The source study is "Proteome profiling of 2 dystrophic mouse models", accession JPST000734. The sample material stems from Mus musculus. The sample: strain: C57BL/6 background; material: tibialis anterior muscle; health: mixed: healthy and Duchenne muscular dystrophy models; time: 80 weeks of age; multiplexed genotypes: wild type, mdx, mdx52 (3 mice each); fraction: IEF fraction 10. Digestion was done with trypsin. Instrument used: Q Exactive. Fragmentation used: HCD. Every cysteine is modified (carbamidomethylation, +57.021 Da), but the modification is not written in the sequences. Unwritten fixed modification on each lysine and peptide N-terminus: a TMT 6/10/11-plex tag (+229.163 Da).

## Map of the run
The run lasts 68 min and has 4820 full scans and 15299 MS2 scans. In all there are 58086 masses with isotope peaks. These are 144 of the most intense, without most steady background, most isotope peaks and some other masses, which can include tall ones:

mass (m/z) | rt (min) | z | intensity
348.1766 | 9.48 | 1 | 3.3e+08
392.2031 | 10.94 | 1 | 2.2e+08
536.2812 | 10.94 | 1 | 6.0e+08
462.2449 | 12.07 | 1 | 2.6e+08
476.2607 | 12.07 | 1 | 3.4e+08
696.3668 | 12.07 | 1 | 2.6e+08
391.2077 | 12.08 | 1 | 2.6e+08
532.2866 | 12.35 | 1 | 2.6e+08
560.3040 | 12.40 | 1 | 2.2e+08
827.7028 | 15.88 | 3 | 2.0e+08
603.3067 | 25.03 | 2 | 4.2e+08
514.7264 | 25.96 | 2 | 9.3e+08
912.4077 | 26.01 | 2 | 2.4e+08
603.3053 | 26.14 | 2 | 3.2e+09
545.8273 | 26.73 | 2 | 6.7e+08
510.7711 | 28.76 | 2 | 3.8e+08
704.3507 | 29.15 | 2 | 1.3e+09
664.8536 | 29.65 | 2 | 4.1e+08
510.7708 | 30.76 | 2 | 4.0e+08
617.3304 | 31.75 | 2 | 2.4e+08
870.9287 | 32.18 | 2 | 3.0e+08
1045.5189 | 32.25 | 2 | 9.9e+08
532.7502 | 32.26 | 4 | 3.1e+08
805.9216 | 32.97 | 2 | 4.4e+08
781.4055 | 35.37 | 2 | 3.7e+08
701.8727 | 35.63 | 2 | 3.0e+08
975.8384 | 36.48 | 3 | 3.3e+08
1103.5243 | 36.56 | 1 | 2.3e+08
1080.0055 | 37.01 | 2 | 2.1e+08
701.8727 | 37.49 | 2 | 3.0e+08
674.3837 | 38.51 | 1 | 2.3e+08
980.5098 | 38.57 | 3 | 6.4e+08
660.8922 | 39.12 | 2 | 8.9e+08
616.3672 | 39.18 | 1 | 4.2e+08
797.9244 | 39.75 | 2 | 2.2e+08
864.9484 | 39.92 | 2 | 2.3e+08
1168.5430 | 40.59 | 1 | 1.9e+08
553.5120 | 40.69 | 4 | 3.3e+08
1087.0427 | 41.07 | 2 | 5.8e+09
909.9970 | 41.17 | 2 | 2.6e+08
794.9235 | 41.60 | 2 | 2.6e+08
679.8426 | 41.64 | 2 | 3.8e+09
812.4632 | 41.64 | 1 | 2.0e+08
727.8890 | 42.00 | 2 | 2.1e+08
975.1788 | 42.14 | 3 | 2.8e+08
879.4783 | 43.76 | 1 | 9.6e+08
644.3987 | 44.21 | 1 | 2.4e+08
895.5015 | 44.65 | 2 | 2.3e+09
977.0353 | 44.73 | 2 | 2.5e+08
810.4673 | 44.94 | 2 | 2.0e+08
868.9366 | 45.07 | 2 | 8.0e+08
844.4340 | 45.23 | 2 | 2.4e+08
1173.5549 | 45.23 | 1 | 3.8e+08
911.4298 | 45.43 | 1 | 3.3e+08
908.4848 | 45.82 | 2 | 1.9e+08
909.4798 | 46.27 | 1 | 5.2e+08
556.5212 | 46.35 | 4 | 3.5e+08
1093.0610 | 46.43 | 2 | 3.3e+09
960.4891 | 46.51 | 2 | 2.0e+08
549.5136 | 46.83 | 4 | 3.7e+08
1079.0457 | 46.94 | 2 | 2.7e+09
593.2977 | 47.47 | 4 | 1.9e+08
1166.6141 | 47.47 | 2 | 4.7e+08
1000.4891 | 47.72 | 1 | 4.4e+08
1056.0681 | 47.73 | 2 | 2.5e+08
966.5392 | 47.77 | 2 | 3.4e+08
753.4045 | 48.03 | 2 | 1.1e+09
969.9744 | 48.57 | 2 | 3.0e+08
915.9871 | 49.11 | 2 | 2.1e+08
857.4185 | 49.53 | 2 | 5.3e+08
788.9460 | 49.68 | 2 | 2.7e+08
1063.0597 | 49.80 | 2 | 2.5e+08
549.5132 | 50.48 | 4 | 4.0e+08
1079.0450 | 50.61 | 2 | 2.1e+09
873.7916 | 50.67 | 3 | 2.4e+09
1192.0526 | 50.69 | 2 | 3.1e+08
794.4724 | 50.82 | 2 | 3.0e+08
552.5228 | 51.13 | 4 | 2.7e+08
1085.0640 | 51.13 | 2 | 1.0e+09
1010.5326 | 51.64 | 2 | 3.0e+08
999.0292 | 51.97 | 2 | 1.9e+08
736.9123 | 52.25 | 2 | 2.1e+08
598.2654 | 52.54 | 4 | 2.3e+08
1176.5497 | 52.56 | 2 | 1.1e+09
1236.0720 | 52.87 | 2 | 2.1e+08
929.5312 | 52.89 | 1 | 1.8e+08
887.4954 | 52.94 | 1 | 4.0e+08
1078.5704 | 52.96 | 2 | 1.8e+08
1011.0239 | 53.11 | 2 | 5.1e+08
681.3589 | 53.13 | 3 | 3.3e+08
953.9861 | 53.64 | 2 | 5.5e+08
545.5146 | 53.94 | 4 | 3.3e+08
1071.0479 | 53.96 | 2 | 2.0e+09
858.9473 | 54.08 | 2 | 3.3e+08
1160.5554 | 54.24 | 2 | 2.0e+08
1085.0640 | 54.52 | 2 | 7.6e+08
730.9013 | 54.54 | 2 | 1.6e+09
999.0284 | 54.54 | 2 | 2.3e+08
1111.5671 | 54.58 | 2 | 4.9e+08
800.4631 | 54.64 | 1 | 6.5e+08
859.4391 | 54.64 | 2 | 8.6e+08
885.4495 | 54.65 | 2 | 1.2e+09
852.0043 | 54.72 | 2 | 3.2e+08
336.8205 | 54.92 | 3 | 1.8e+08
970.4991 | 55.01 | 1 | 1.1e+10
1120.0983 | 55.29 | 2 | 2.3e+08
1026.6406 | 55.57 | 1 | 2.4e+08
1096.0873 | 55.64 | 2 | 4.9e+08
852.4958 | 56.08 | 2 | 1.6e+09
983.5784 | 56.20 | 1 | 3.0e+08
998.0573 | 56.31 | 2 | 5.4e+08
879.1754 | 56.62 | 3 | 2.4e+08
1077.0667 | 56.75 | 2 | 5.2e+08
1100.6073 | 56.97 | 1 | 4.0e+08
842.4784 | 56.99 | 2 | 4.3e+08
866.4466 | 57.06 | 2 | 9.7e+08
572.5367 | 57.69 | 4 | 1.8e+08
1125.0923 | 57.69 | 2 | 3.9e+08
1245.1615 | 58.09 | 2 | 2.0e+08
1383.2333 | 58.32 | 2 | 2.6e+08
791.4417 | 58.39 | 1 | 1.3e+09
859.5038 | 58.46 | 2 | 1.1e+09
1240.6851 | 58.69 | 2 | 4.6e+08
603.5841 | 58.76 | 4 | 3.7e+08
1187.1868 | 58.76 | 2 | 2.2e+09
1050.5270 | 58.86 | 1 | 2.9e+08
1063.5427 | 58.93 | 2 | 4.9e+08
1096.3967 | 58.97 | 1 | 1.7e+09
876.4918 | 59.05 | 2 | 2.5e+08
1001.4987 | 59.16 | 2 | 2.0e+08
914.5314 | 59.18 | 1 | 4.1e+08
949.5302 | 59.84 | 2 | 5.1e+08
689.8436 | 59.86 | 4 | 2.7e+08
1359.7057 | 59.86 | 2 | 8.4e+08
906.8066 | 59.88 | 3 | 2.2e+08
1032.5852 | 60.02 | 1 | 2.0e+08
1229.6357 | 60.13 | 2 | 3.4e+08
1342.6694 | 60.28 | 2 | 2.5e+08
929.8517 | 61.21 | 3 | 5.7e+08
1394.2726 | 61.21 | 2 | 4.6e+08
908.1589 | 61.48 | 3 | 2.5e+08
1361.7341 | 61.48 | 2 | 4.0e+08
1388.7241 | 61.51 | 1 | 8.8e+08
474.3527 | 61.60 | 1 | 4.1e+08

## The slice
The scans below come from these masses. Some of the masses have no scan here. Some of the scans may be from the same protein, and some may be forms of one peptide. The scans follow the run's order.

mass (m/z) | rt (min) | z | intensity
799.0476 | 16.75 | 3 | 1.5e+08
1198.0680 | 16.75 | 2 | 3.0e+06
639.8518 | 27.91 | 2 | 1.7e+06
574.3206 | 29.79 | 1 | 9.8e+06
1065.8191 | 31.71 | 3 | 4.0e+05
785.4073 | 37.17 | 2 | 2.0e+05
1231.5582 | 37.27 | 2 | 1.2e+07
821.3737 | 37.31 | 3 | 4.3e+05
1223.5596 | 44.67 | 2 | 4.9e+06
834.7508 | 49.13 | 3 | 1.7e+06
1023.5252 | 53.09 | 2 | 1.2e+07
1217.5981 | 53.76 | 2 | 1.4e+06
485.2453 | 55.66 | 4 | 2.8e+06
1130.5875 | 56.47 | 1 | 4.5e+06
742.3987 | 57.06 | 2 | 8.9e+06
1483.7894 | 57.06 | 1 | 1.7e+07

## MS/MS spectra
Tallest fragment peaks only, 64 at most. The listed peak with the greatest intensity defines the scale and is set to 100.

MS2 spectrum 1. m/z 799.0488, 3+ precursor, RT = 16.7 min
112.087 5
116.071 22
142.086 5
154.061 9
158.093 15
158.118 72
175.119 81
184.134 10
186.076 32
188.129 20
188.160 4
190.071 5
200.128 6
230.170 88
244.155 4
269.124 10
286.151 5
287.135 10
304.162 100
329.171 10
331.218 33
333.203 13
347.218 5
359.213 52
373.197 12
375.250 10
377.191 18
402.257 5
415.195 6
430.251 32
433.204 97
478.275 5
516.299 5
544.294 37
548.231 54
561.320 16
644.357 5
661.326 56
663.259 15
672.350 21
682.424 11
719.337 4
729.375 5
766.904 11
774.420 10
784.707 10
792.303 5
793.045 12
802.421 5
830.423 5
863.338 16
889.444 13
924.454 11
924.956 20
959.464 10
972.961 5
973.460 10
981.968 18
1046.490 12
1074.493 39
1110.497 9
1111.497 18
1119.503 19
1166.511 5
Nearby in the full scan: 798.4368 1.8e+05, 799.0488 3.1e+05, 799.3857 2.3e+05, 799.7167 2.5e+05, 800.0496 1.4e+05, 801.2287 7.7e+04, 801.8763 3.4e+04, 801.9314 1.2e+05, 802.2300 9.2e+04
Matches: {"EANQGTEDTKAEDDEER": 0.99}
Protein: Kelch-like protein 40 (Klhl40, Q9D783)
Fragment ions: 175.119: y1 | 304.162: y2 | 433.204: y3 | 548.231: y4 | 663.259: y5 | 792.303: y6 | 863.338: y7 | 661.326: y9++ | 359.213: b1 | 430.251: b2 | 544.294: b3 | 672.350: b4 | 729.375: b5 | 830.423: b6 | 959.464: b7 | 1074.493: b8 | 766.904: b10++ | 802.421: b11++ | 924.454: b13++ | 981.968: b14++ | 1046.490: b15++ | 158.093: y1-NH3 | 286.151: y2-H2O | 287.135: y2-NH3 | 415.195: y3-H2O | 972.961: b14-H2O++ | 973.460: b14-NH3++ | 331.218: a1 | 402.257: a2 | 516.299: a3 | 644.357: a4 | 793.045: parent-H2O+++ | 112.087: immonium R-NH3 | 230.170: tag ion | 924.956: b13++ 13C

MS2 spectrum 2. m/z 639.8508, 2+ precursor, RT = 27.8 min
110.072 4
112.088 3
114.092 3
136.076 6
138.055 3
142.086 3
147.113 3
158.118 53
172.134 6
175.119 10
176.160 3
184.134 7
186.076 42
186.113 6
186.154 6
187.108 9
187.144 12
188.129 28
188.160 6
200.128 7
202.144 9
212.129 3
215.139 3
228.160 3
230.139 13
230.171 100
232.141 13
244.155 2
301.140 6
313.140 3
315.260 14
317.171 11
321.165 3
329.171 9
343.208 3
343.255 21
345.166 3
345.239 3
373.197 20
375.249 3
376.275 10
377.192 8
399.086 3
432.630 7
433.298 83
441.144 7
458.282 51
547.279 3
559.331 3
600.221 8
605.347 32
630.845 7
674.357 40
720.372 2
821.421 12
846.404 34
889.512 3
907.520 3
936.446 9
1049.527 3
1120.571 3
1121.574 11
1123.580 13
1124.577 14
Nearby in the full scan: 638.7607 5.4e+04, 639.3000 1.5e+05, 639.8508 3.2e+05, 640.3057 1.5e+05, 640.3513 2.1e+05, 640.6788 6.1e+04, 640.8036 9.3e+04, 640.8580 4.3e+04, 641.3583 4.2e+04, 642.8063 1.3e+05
Matches: {"LDTDGDGK": 0.99}
Protein: Calmodulin-4 (Calm4, Q9JM83)
Fragment ions: 376.275: y1 | 433.298: y2 | 605.347: y4 | 720.372: y5 | 821.421: y6 | 936.446: y7 | 343.255: b1 | 458.282: b2 | 559.331: b3 | 674.357: b4 | 846.404: b6 | 315.260: a1 | 630.845: parent-H2O++ | 230.171: tag ion

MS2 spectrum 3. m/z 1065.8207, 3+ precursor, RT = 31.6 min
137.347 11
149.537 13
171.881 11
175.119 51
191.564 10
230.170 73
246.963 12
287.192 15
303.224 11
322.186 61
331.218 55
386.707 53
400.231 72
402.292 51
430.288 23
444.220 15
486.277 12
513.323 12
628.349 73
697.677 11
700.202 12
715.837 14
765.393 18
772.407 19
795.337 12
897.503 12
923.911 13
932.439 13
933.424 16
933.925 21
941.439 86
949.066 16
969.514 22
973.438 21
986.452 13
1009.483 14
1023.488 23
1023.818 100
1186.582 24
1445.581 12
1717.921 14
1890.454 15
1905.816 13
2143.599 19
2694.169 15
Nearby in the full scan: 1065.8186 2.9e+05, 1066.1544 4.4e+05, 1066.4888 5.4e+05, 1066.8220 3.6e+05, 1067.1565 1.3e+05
Matches: {"TVM(ox)DGGLESDGPNM(ox)TENGLEDESRPQR": 0.90}
Protein: FMR1 autosomal homolog 2 (Fxr2, A0A991EKZ2)
Fragment ions: 175.119: y1 | 400.231: y3 | 322.186: y5++ | 772.407: y6 | 386.707: y6++ | 444.220: y7++ | 1186.582: y10 | 973.438: y17++ | 331.218: b1 | 430.288: b2 | 941.439: y17-CH4SO++ | 513.323: b3-CH4SO | 628.349: b4-CH4SO | 303.224: a1 | 402.292: a2 | 230.170: tag ion

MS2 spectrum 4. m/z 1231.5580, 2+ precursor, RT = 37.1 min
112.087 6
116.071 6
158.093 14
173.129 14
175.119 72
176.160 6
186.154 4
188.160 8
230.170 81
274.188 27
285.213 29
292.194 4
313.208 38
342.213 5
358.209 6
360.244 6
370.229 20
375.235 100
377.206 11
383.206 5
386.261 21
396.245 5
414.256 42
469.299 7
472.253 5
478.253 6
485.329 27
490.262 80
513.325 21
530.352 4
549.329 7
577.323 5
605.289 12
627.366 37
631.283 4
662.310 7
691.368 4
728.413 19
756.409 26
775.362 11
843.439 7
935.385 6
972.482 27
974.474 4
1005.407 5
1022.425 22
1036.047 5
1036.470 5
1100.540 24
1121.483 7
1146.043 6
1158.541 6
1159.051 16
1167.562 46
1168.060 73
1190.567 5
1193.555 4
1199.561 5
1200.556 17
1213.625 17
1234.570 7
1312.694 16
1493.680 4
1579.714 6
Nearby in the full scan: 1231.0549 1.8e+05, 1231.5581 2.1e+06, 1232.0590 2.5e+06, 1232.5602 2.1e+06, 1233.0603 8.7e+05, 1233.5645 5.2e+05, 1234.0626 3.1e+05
Matches: {"M(ox)TVNESEQLVSCSM(ox)DDTVR": 0.99}
Protein: WD repeat-containing protein 1 (Wdr1, O88342)
Fragment ions: 175.119: y1 | 274.188: y2 | 375.235: y3 | 490.262: y4 | 605.289: y5 | 377.206: b1 | 478.253: b2 | 577.323: b3 | 691.368: b4 | 158.093: y1-NH3 | 358.209: y3-NH3 | 472.253: y4-H2O | 775.362: y7-CH4SO | 935.385: y8-CH4SO | 1022.425: y9-CH4SO | 1121.483: y10-CH4SO | 1234.570: y11-CH4SO | 414.256: b2-CH4SO | 513.325: b3-CH4SO | 627.366: b4-CH4SO | 756.409: b5-CH4SO | 843.439: b6-CH4SO | 972.482: b7-CH4SO | 1100.540: b8-CH4SO | 1213.625: b9-CH4SO | 1312.694: b10-CH4SO | 549.329: a3 | 1199.561: parent-CH4SO++ | 112.087: immonium R-NH3 | 230.170: tag ion

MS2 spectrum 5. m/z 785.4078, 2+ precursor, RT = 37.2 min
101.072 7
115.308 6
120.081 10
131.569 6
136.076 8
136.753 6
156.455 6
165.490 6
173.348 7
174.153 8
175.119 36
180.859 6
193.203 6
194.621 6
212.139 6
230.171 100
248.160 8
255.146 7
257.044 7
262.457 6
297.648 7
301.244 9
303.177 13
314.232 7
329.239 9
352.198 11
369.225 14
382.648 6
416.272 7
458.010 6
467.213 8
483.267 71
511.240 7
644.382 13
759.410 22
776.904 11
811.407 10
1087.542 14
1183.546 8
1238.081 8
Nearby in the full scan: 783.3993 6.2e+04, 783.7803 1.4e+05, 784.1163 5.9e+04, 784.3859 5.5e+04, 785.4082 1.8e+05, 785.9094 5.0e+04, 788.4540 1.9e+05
Matches: {"VSLDDVNDNPPR": 0.99}
Protein: FAT atypical cadherin 1 (Fat1, A0A1L1SQU7)
Fragment ions: 175.119: y1 | 369.225: y3 | 483.267: y4 | 811.407: y7 | 329.239: b1 | 416.272: b2 | 644.382: b4 | 759.410: b5 | 1087.542: b8 | 255.146: y2-NH3 | 352.198: y3-NH3 | 301.244: a1 | 230.171: tag ion

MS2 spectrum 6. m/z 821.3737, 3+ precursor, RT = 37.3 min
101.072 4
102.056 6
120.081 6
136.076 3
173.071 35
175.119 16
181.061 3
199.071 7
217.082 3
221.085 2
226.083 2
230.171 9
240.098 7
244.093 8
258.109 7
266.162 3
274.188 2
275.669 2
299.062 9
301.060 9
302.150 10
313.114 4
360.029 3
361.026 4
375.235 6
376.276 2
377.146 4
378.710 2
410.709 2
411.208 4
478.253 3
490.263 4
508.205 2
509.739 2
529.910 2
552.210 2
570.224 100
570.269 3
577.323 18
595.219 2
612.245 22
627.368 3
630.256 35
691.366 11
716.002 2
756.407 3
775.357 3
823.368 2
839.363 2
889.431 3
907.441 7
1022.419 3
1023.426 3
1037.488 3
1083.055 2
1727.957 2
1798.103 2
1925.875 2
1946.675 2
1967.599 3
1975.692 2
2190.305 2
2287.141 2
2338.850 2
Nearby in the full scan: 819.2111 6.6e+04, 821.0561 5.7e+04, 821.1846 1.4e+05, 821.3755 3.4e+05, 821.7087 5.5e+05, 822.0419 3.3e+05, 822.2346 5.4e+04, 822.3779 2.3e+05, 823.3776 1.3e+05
Same neutral mass as scan 4, in a different charge state and at about the same time. Shared peaks include scan 4's b2, b3, b4, y1, y2, y3 and y4.
Matches: {"M(ox)TVNESEQLVSCSM(ox)DDTVR": 0.99}
Protein: WD repeat-containing protein 1 (Wdr1, O88342)
Fragment ions: 175.119: y1 | 274.188: y2 | 375.235: y3 | 490.263: y4 | 839.363: y7 | 478.253: b2 | 577.323: b3 | 691.366: b4 | 907.441: b6 | 775.357: y7-CH4SO | 1022.419: y9-CH4SO | 627.368: b4-CH4SO | 756.407: b5-CH4SO | 889.431: b6-H2O | 101.072: immonium Q | 102.056: immonium E | 230.171: tag ion | 1023.426: y9-CH4SO 13C

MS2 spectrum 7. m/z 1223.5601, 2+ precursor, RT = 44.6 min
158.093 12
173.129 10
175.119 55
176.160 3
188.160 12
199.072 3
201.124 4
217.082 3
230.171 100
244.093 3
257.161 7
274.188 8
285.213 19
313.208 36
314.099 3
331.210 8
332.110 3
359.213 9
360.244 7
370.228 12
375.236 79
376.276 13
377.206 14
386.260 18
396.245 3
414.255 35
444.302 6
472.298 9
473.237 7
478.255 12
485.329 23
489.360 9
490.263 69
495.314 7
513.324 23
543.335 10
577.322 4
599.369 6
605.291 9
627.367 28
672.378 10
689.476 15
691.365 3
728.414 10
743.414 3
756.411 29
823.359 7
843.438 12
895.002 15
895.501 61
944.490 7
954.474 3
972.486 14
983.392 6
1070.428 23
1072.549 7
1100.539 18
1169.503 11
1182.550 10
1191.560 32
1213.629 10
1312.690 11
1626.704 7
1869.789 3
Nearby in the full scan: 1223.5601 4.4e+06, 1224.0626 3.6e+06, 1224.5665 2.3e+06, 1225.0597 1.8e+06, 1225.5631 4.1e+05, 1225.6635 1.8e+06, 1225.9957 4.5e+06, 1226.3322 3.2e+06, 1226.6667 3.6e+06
Against scan 6, this peptide measures about 15.99 Da lighter. The peaks in common include scan 6's b2, b3, b4, y1, y2, y3 and y4. Moved by the same mass: that scan's y7 to 823.359.
Matches: {"M(ox)TVNESEQLVSCSMDDTVR": 0.99}
Protein: WD repeat-containing protein 1 (Wdr1, O88342)
Fragment ions: 175.119: y1 | 274.188: y2 | 375.236: y3 | 490.263: y4 | 605.291: y5 | 823.359: y7 | 983.392: y8 | 1070.428: y9 | 1169.503: y10 | 1626.704: y14 | 1869.789: y16 | 377.206: b1 | 478.255: b2 | 577.322: b3 | 691.365: b4 | 158.093: y1-NH3 | 257.161: y2-NH3 | 473.237: y4-NH3 | 414.255: b2-CH4SO | 513.324: b3-CH4SO | 627.367: b4-CH4SO | 756.411: b5-CH4SO | 843.438: b6-CH4SO | 972.486: b7-CH4SO | 1100.539: b8-CH4SO | 1213.629: b9-CH4SO | 1312.690: b10-CH4SO | 1191.560: parent-CH4SO++ | 314.099: DDT-H2O internal | 332.110: DDT internal | 230.171: tag ion

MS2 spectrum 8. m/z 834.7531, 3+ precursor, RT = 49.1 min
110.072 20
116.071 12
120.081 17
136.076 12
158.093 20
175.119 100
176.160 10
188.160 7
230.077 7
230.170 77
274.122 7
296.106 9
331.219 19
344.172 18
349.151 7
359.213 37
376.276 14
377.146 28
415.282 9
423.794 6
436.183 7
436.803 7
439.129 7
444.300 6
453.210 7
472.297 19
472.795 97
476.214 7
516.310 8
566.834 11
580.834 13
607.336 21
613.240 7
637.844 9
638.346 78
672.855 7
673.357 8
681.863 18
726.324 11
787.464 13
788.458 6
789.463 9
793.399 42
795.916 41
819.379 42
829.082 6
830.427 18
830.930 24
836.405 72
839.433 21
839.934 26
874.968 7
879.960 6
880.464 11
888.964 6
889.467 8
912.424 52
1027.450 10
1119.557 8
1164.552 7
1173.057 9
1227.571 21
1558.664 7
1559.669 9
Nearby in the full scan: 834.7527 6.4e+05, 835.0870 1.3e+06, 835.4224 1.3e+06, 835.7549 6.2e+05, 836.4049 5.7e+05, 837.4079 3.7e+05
Matches: {"ELKDSEDSLDSVLCYDR": 0.99}
Protein: Kelch-like protein 40 (Klhl40, Q9D783)
Fragment ions: 175.119: y1 | 453.210: y3 | 613.240: y4 | 726.324: y5 | 912.424: y7 | 1027.450: y8 | 1227.571: y10 | 1558.664: y13 | 359.213: b1 | 472.297: b2 | 415.282: b3++ | 472.795: b4++ | 516.310: b5++ | 580.834: b6++ | 638.346: b7++ | 681.863: b8++ | 795.916: b10++ | 839.433: b11++ | 888.964: b12++ | 158.093: y1-NH3 | 436.183: y3-NH3 | 672.855: b8-H2O++ | 830.427: b11-H2O++ | 879.960: b12-H2O++ | 331.219: a1 | 444.300: a2 | 829.082: parent-NH3+++ | 274.122: LC internal | 439.129: CYD internal | 136.076: immonium Y | 230.170: tag ion | 673.357: b8-H2O++ 13C | 830.930: b11-H2O++ 13C | 839.934: b11++ 13C | 880.464: b12-H2O++ 13C | 889.467: b12++ 13C | 1559.669: y13 13C

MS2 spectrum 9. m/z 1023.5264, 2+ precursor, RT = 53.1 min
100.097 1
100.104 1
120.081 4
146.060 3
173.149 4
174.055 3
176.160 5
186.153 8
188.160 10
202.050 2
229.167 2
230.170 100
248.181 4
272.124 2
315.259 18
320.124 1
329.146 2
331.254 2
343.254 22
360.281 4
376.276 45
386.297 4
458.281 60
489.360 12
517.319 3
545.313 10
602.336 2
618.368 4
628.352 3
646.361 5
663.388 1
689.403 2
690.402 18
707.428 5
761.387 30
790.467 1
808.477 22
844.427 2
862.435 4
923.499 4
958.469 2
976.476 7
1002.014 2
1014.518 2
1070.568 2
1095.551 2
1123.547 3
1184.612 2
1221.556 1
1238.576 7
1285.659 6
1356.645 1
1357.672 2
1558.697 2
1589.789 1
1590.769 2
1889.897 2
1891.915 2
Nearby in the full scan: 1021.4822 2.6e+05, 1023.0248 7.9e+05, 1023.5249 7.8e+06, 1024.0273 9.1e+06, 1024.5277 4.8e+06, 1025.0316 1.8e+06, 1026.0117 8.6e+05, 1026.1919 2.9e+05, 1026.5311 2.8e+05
Matches: {"LDSTDTNFDTW(diox)IK": 0.90}
Protein: Protein SGT1 homolog (Sugt1, Q9CX34)
Fragment ions: 376.276: y1 | 489.360: y2 | 707.428: y3 | 808.477: y4 | 923.499: y5 | 1070.568: y6 | 1184.612: y7 | 1285.659: y8 | 343.254: b1 | 458.281: b2 | 545.313: b3 | 646.361: b4 | 761.387: b5 | 862.435: b6 | 976.476: b7 | 1123.547: b8 | 1238.576: b9 | 690.402: y3-NH3 | 790.467: y4-H2O | 628.352: b4-H2O | 844.427: b6-H2O | 958.469: b7-H2O | 1221.556: b9-NH3 | 315.259: a1 | 517.319: a3 | 618.368: a4 | 1095.551: a8 | 1014.518: parent-H2O++ | 320.124: TW(diox) internal | 120.081: immonium F | 230.170: tag ion

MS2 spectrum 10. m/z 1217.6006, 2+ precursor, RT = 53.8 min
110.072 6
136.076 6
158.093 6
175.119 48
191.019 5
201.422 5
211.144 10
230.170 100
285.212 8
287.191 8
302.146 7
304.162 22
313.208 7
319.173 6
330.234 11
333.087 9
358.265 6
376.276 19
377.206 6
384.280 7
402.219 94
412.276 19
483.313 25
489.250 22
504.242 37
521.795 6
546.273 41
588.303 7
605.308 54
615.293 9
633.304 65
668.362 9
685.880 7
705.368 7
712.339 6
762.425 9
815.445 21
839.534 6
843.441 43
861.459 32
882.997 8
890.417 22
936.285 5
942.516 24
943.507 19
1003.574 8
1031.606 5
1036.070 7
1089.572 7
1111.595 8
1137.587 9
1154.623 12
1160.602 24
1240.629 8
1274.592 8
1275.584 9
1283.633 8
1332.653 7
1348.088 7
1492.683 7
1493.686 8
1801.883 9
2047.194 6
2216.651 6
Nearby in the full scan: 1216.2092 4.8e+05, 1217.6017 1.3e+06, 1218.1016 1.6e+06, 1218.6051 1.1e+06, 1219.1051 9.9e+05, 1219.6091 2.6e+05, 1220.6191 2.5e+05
Matches: {"GDSGSPLVCGDAVEGVVTWGSR": 0.99}
Protein: Complement factor D (Cfd, P03953)
Fragment ions: 175.119: y1 | 319.173: y3 | 705.368: y6 | 861.459: y8 | 1089.572: y10 | 1160.602: y11 | 1332.653: y13 | 1492.683: y14 | 1801.883: y17 | 287.191: b1 | 402.219: b2 | 489.250: b3 | 546.273: b4 | 633.304: b5 | 843.441: b7 | 942.516: b8 | 1274.592: b11 | 158.093: y1-NH3 | 302.146: y3-NH3 | 615.293: b5-H2O | 605.308: a5 | 815.445: a7 | 211.144: PL internal | 333.087: CGD internal | 230.170: tag ion | 1275.584: b11 13C | 1493.686: y14 13C

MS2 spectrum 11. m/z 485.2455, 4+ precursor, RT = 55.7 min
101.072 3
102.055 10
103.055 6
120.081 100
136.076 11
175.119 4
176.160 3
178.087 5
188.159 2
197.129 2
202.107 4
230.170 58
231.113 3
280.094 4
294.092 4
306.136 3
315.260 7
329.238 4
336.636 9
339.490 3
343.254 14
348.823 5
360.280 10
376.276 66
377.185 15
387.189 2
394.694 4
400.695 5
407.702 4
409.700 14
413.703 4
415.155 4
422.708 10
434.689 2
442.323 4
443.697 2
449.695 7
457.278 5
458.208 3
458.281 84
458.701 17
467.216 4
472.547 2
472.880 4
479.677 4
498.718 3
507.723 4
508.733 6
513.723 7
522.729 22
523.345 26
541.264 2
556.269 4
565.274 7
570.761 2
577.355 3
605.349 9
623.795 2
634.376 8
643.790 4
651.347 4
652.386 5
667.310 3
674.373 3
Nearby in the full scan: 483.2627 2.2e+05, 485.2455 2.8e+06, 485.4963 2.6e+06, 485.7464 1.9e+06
Matches: {"IDFSADQIEEFK with a calcium ion in place of two protons (+37.947 Da) (unlocalised)": 0.90}
Protein: Myosin light chain 4 (Myl4, P09541)
Fragment ions: 376.276: y1 | 523.345: y2 | 652.386: y3 | 623.795: y8++ | 667.310: y9++ | 343.254: b1 | 458.281: b2 | 605.349: b3 | 634.376: y3-H2O | 674.373: b4-H2O | 315.260: a1 | 577.355: a3 | 101.072: immonium Q | 102.055: immonium E | 120.081: immonium F | 230.170: tag ion

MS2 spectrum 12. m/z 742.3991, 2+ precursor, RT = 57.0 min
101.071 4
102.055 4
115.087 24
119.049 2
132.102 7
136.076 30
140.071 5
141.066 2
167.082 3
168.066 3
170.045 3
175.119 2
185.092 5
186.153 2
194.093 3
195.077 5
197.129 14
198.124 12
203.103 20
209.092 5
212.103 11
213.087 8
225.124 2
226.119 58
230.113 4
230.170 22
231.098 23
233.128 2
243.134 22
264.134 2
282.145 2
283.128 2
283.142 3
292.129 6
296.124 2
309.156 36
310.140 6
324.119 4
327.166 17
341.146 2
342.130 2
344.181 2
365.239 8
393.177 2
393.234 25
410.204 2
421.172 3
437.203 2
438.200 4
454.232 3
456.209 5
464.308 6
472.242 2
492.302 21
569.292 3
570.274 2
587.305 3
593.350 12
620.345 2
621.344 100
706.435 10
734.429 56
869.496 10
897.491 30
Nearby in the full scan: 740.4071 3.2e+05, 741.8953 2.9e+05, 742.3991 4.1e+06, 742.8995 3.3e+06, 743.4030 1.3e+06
Matches: {"YVEIYPQTEL": 0.99}
Protein: Cerebral dopamine neurotrophic factor (Cdnf, Q8CC36)
Fragment ions: 132.102: y1 | 587.305: y5 | 393.234: b1 | 492.302: b2 | 621.344: b3 | 734.429: b4 | 897.491: b5 | 243.134: y2-H2O | 344.181: y3-H2O | 472.242: y4-H2O | 569.292: y5-H2O | 570.274: y5-NH3 | 365.239: a1 | 464.308: a2 | 593.350: a3 | 706.435: a4 | 869.496: a5 | 198.124: PQ-CO internal | 203.103: TE-CO internal | 212.103: QT-H2O internal | 213.087: TE-H2O internal | 226.119: PQ internal | 230.113: QT internal | 231.098: TE internal | 309.156: PQT-H2O internal | 327.166: PQT internal | 456.209: PQTE internal | 101.071: immonium Q | 102.055: immonium E | 136.076: immonium Y | 230.170: tag ion

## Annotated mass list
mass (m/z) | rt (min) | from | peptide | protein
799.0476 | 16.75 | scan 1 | EANQGTEDTKAEDDEER | Klhl40
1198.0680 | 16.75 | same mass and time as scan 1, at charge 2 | EANQGTEDTKAEDDEER | Klhl40
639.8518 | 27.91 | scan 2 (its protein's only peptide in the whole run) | LDTDGDGK | Calm4 (rests on one peptide)
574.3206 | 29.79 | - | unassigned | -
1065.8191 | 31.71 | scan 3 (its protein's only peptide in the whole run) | TVM(ox)DGGLESDGPNM(ox)TENGLEDESRPQR | Fxr2 (rests on one peptide)
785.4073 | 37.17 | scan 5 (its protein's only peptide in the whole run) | VSLDDVNDNPPR | Fat1 (rests on one peptide)
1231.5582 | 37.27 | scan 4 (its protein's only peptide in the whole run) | M(ox)TVNESEQLVSCSM(ox)DDTVR | Wdr1 (rests on one peptide)
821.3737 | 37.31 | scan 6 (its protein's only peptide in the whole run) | M(ox)TVNESEQLVSCSM(ox)DDTVR | Wdr1 (rests on one peptide)
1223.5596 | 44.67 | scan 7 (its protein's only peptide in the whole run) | M(ox)TVNESEQLVSCSMDDTVR | Wdr1 (rests on one peptide)
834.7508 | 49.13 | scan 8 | ELKDSEDSLDSVLCYDR | Klhl40
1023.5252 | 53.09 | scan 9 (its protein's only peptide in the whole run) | LDSTDTNFDTW(diox)IK | Sugt1 (rests on one peptide)
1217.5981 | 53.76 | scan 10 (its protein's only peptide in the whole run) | GDSGSPLVCGDAVEGVVTWGSR | Cfd (rests on one peptide)
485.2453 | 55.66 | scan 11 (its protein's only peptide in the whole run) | IDFSADQIEEFK, carrying a calcium ion in place of two protons (+37.947 Da) at an undetermined site | Myl4 (rests on one peptide)
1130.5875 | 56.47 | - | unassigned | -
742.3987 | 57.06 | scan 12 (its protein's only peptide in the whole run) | YVEIYPQTEL | Cdnf (rests on one peptide)
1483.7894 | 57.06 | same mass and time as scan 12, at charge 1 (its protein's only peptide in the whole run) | YVEIYPQTEL | Cdnf (rests on one peptide)

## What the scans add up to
- Scans 1 and 8: 2 peptides of Kelch-like protein 40 (Klhl40, Q9D783). These scans cover residues 284-300 and 421-437 of its 621 residues.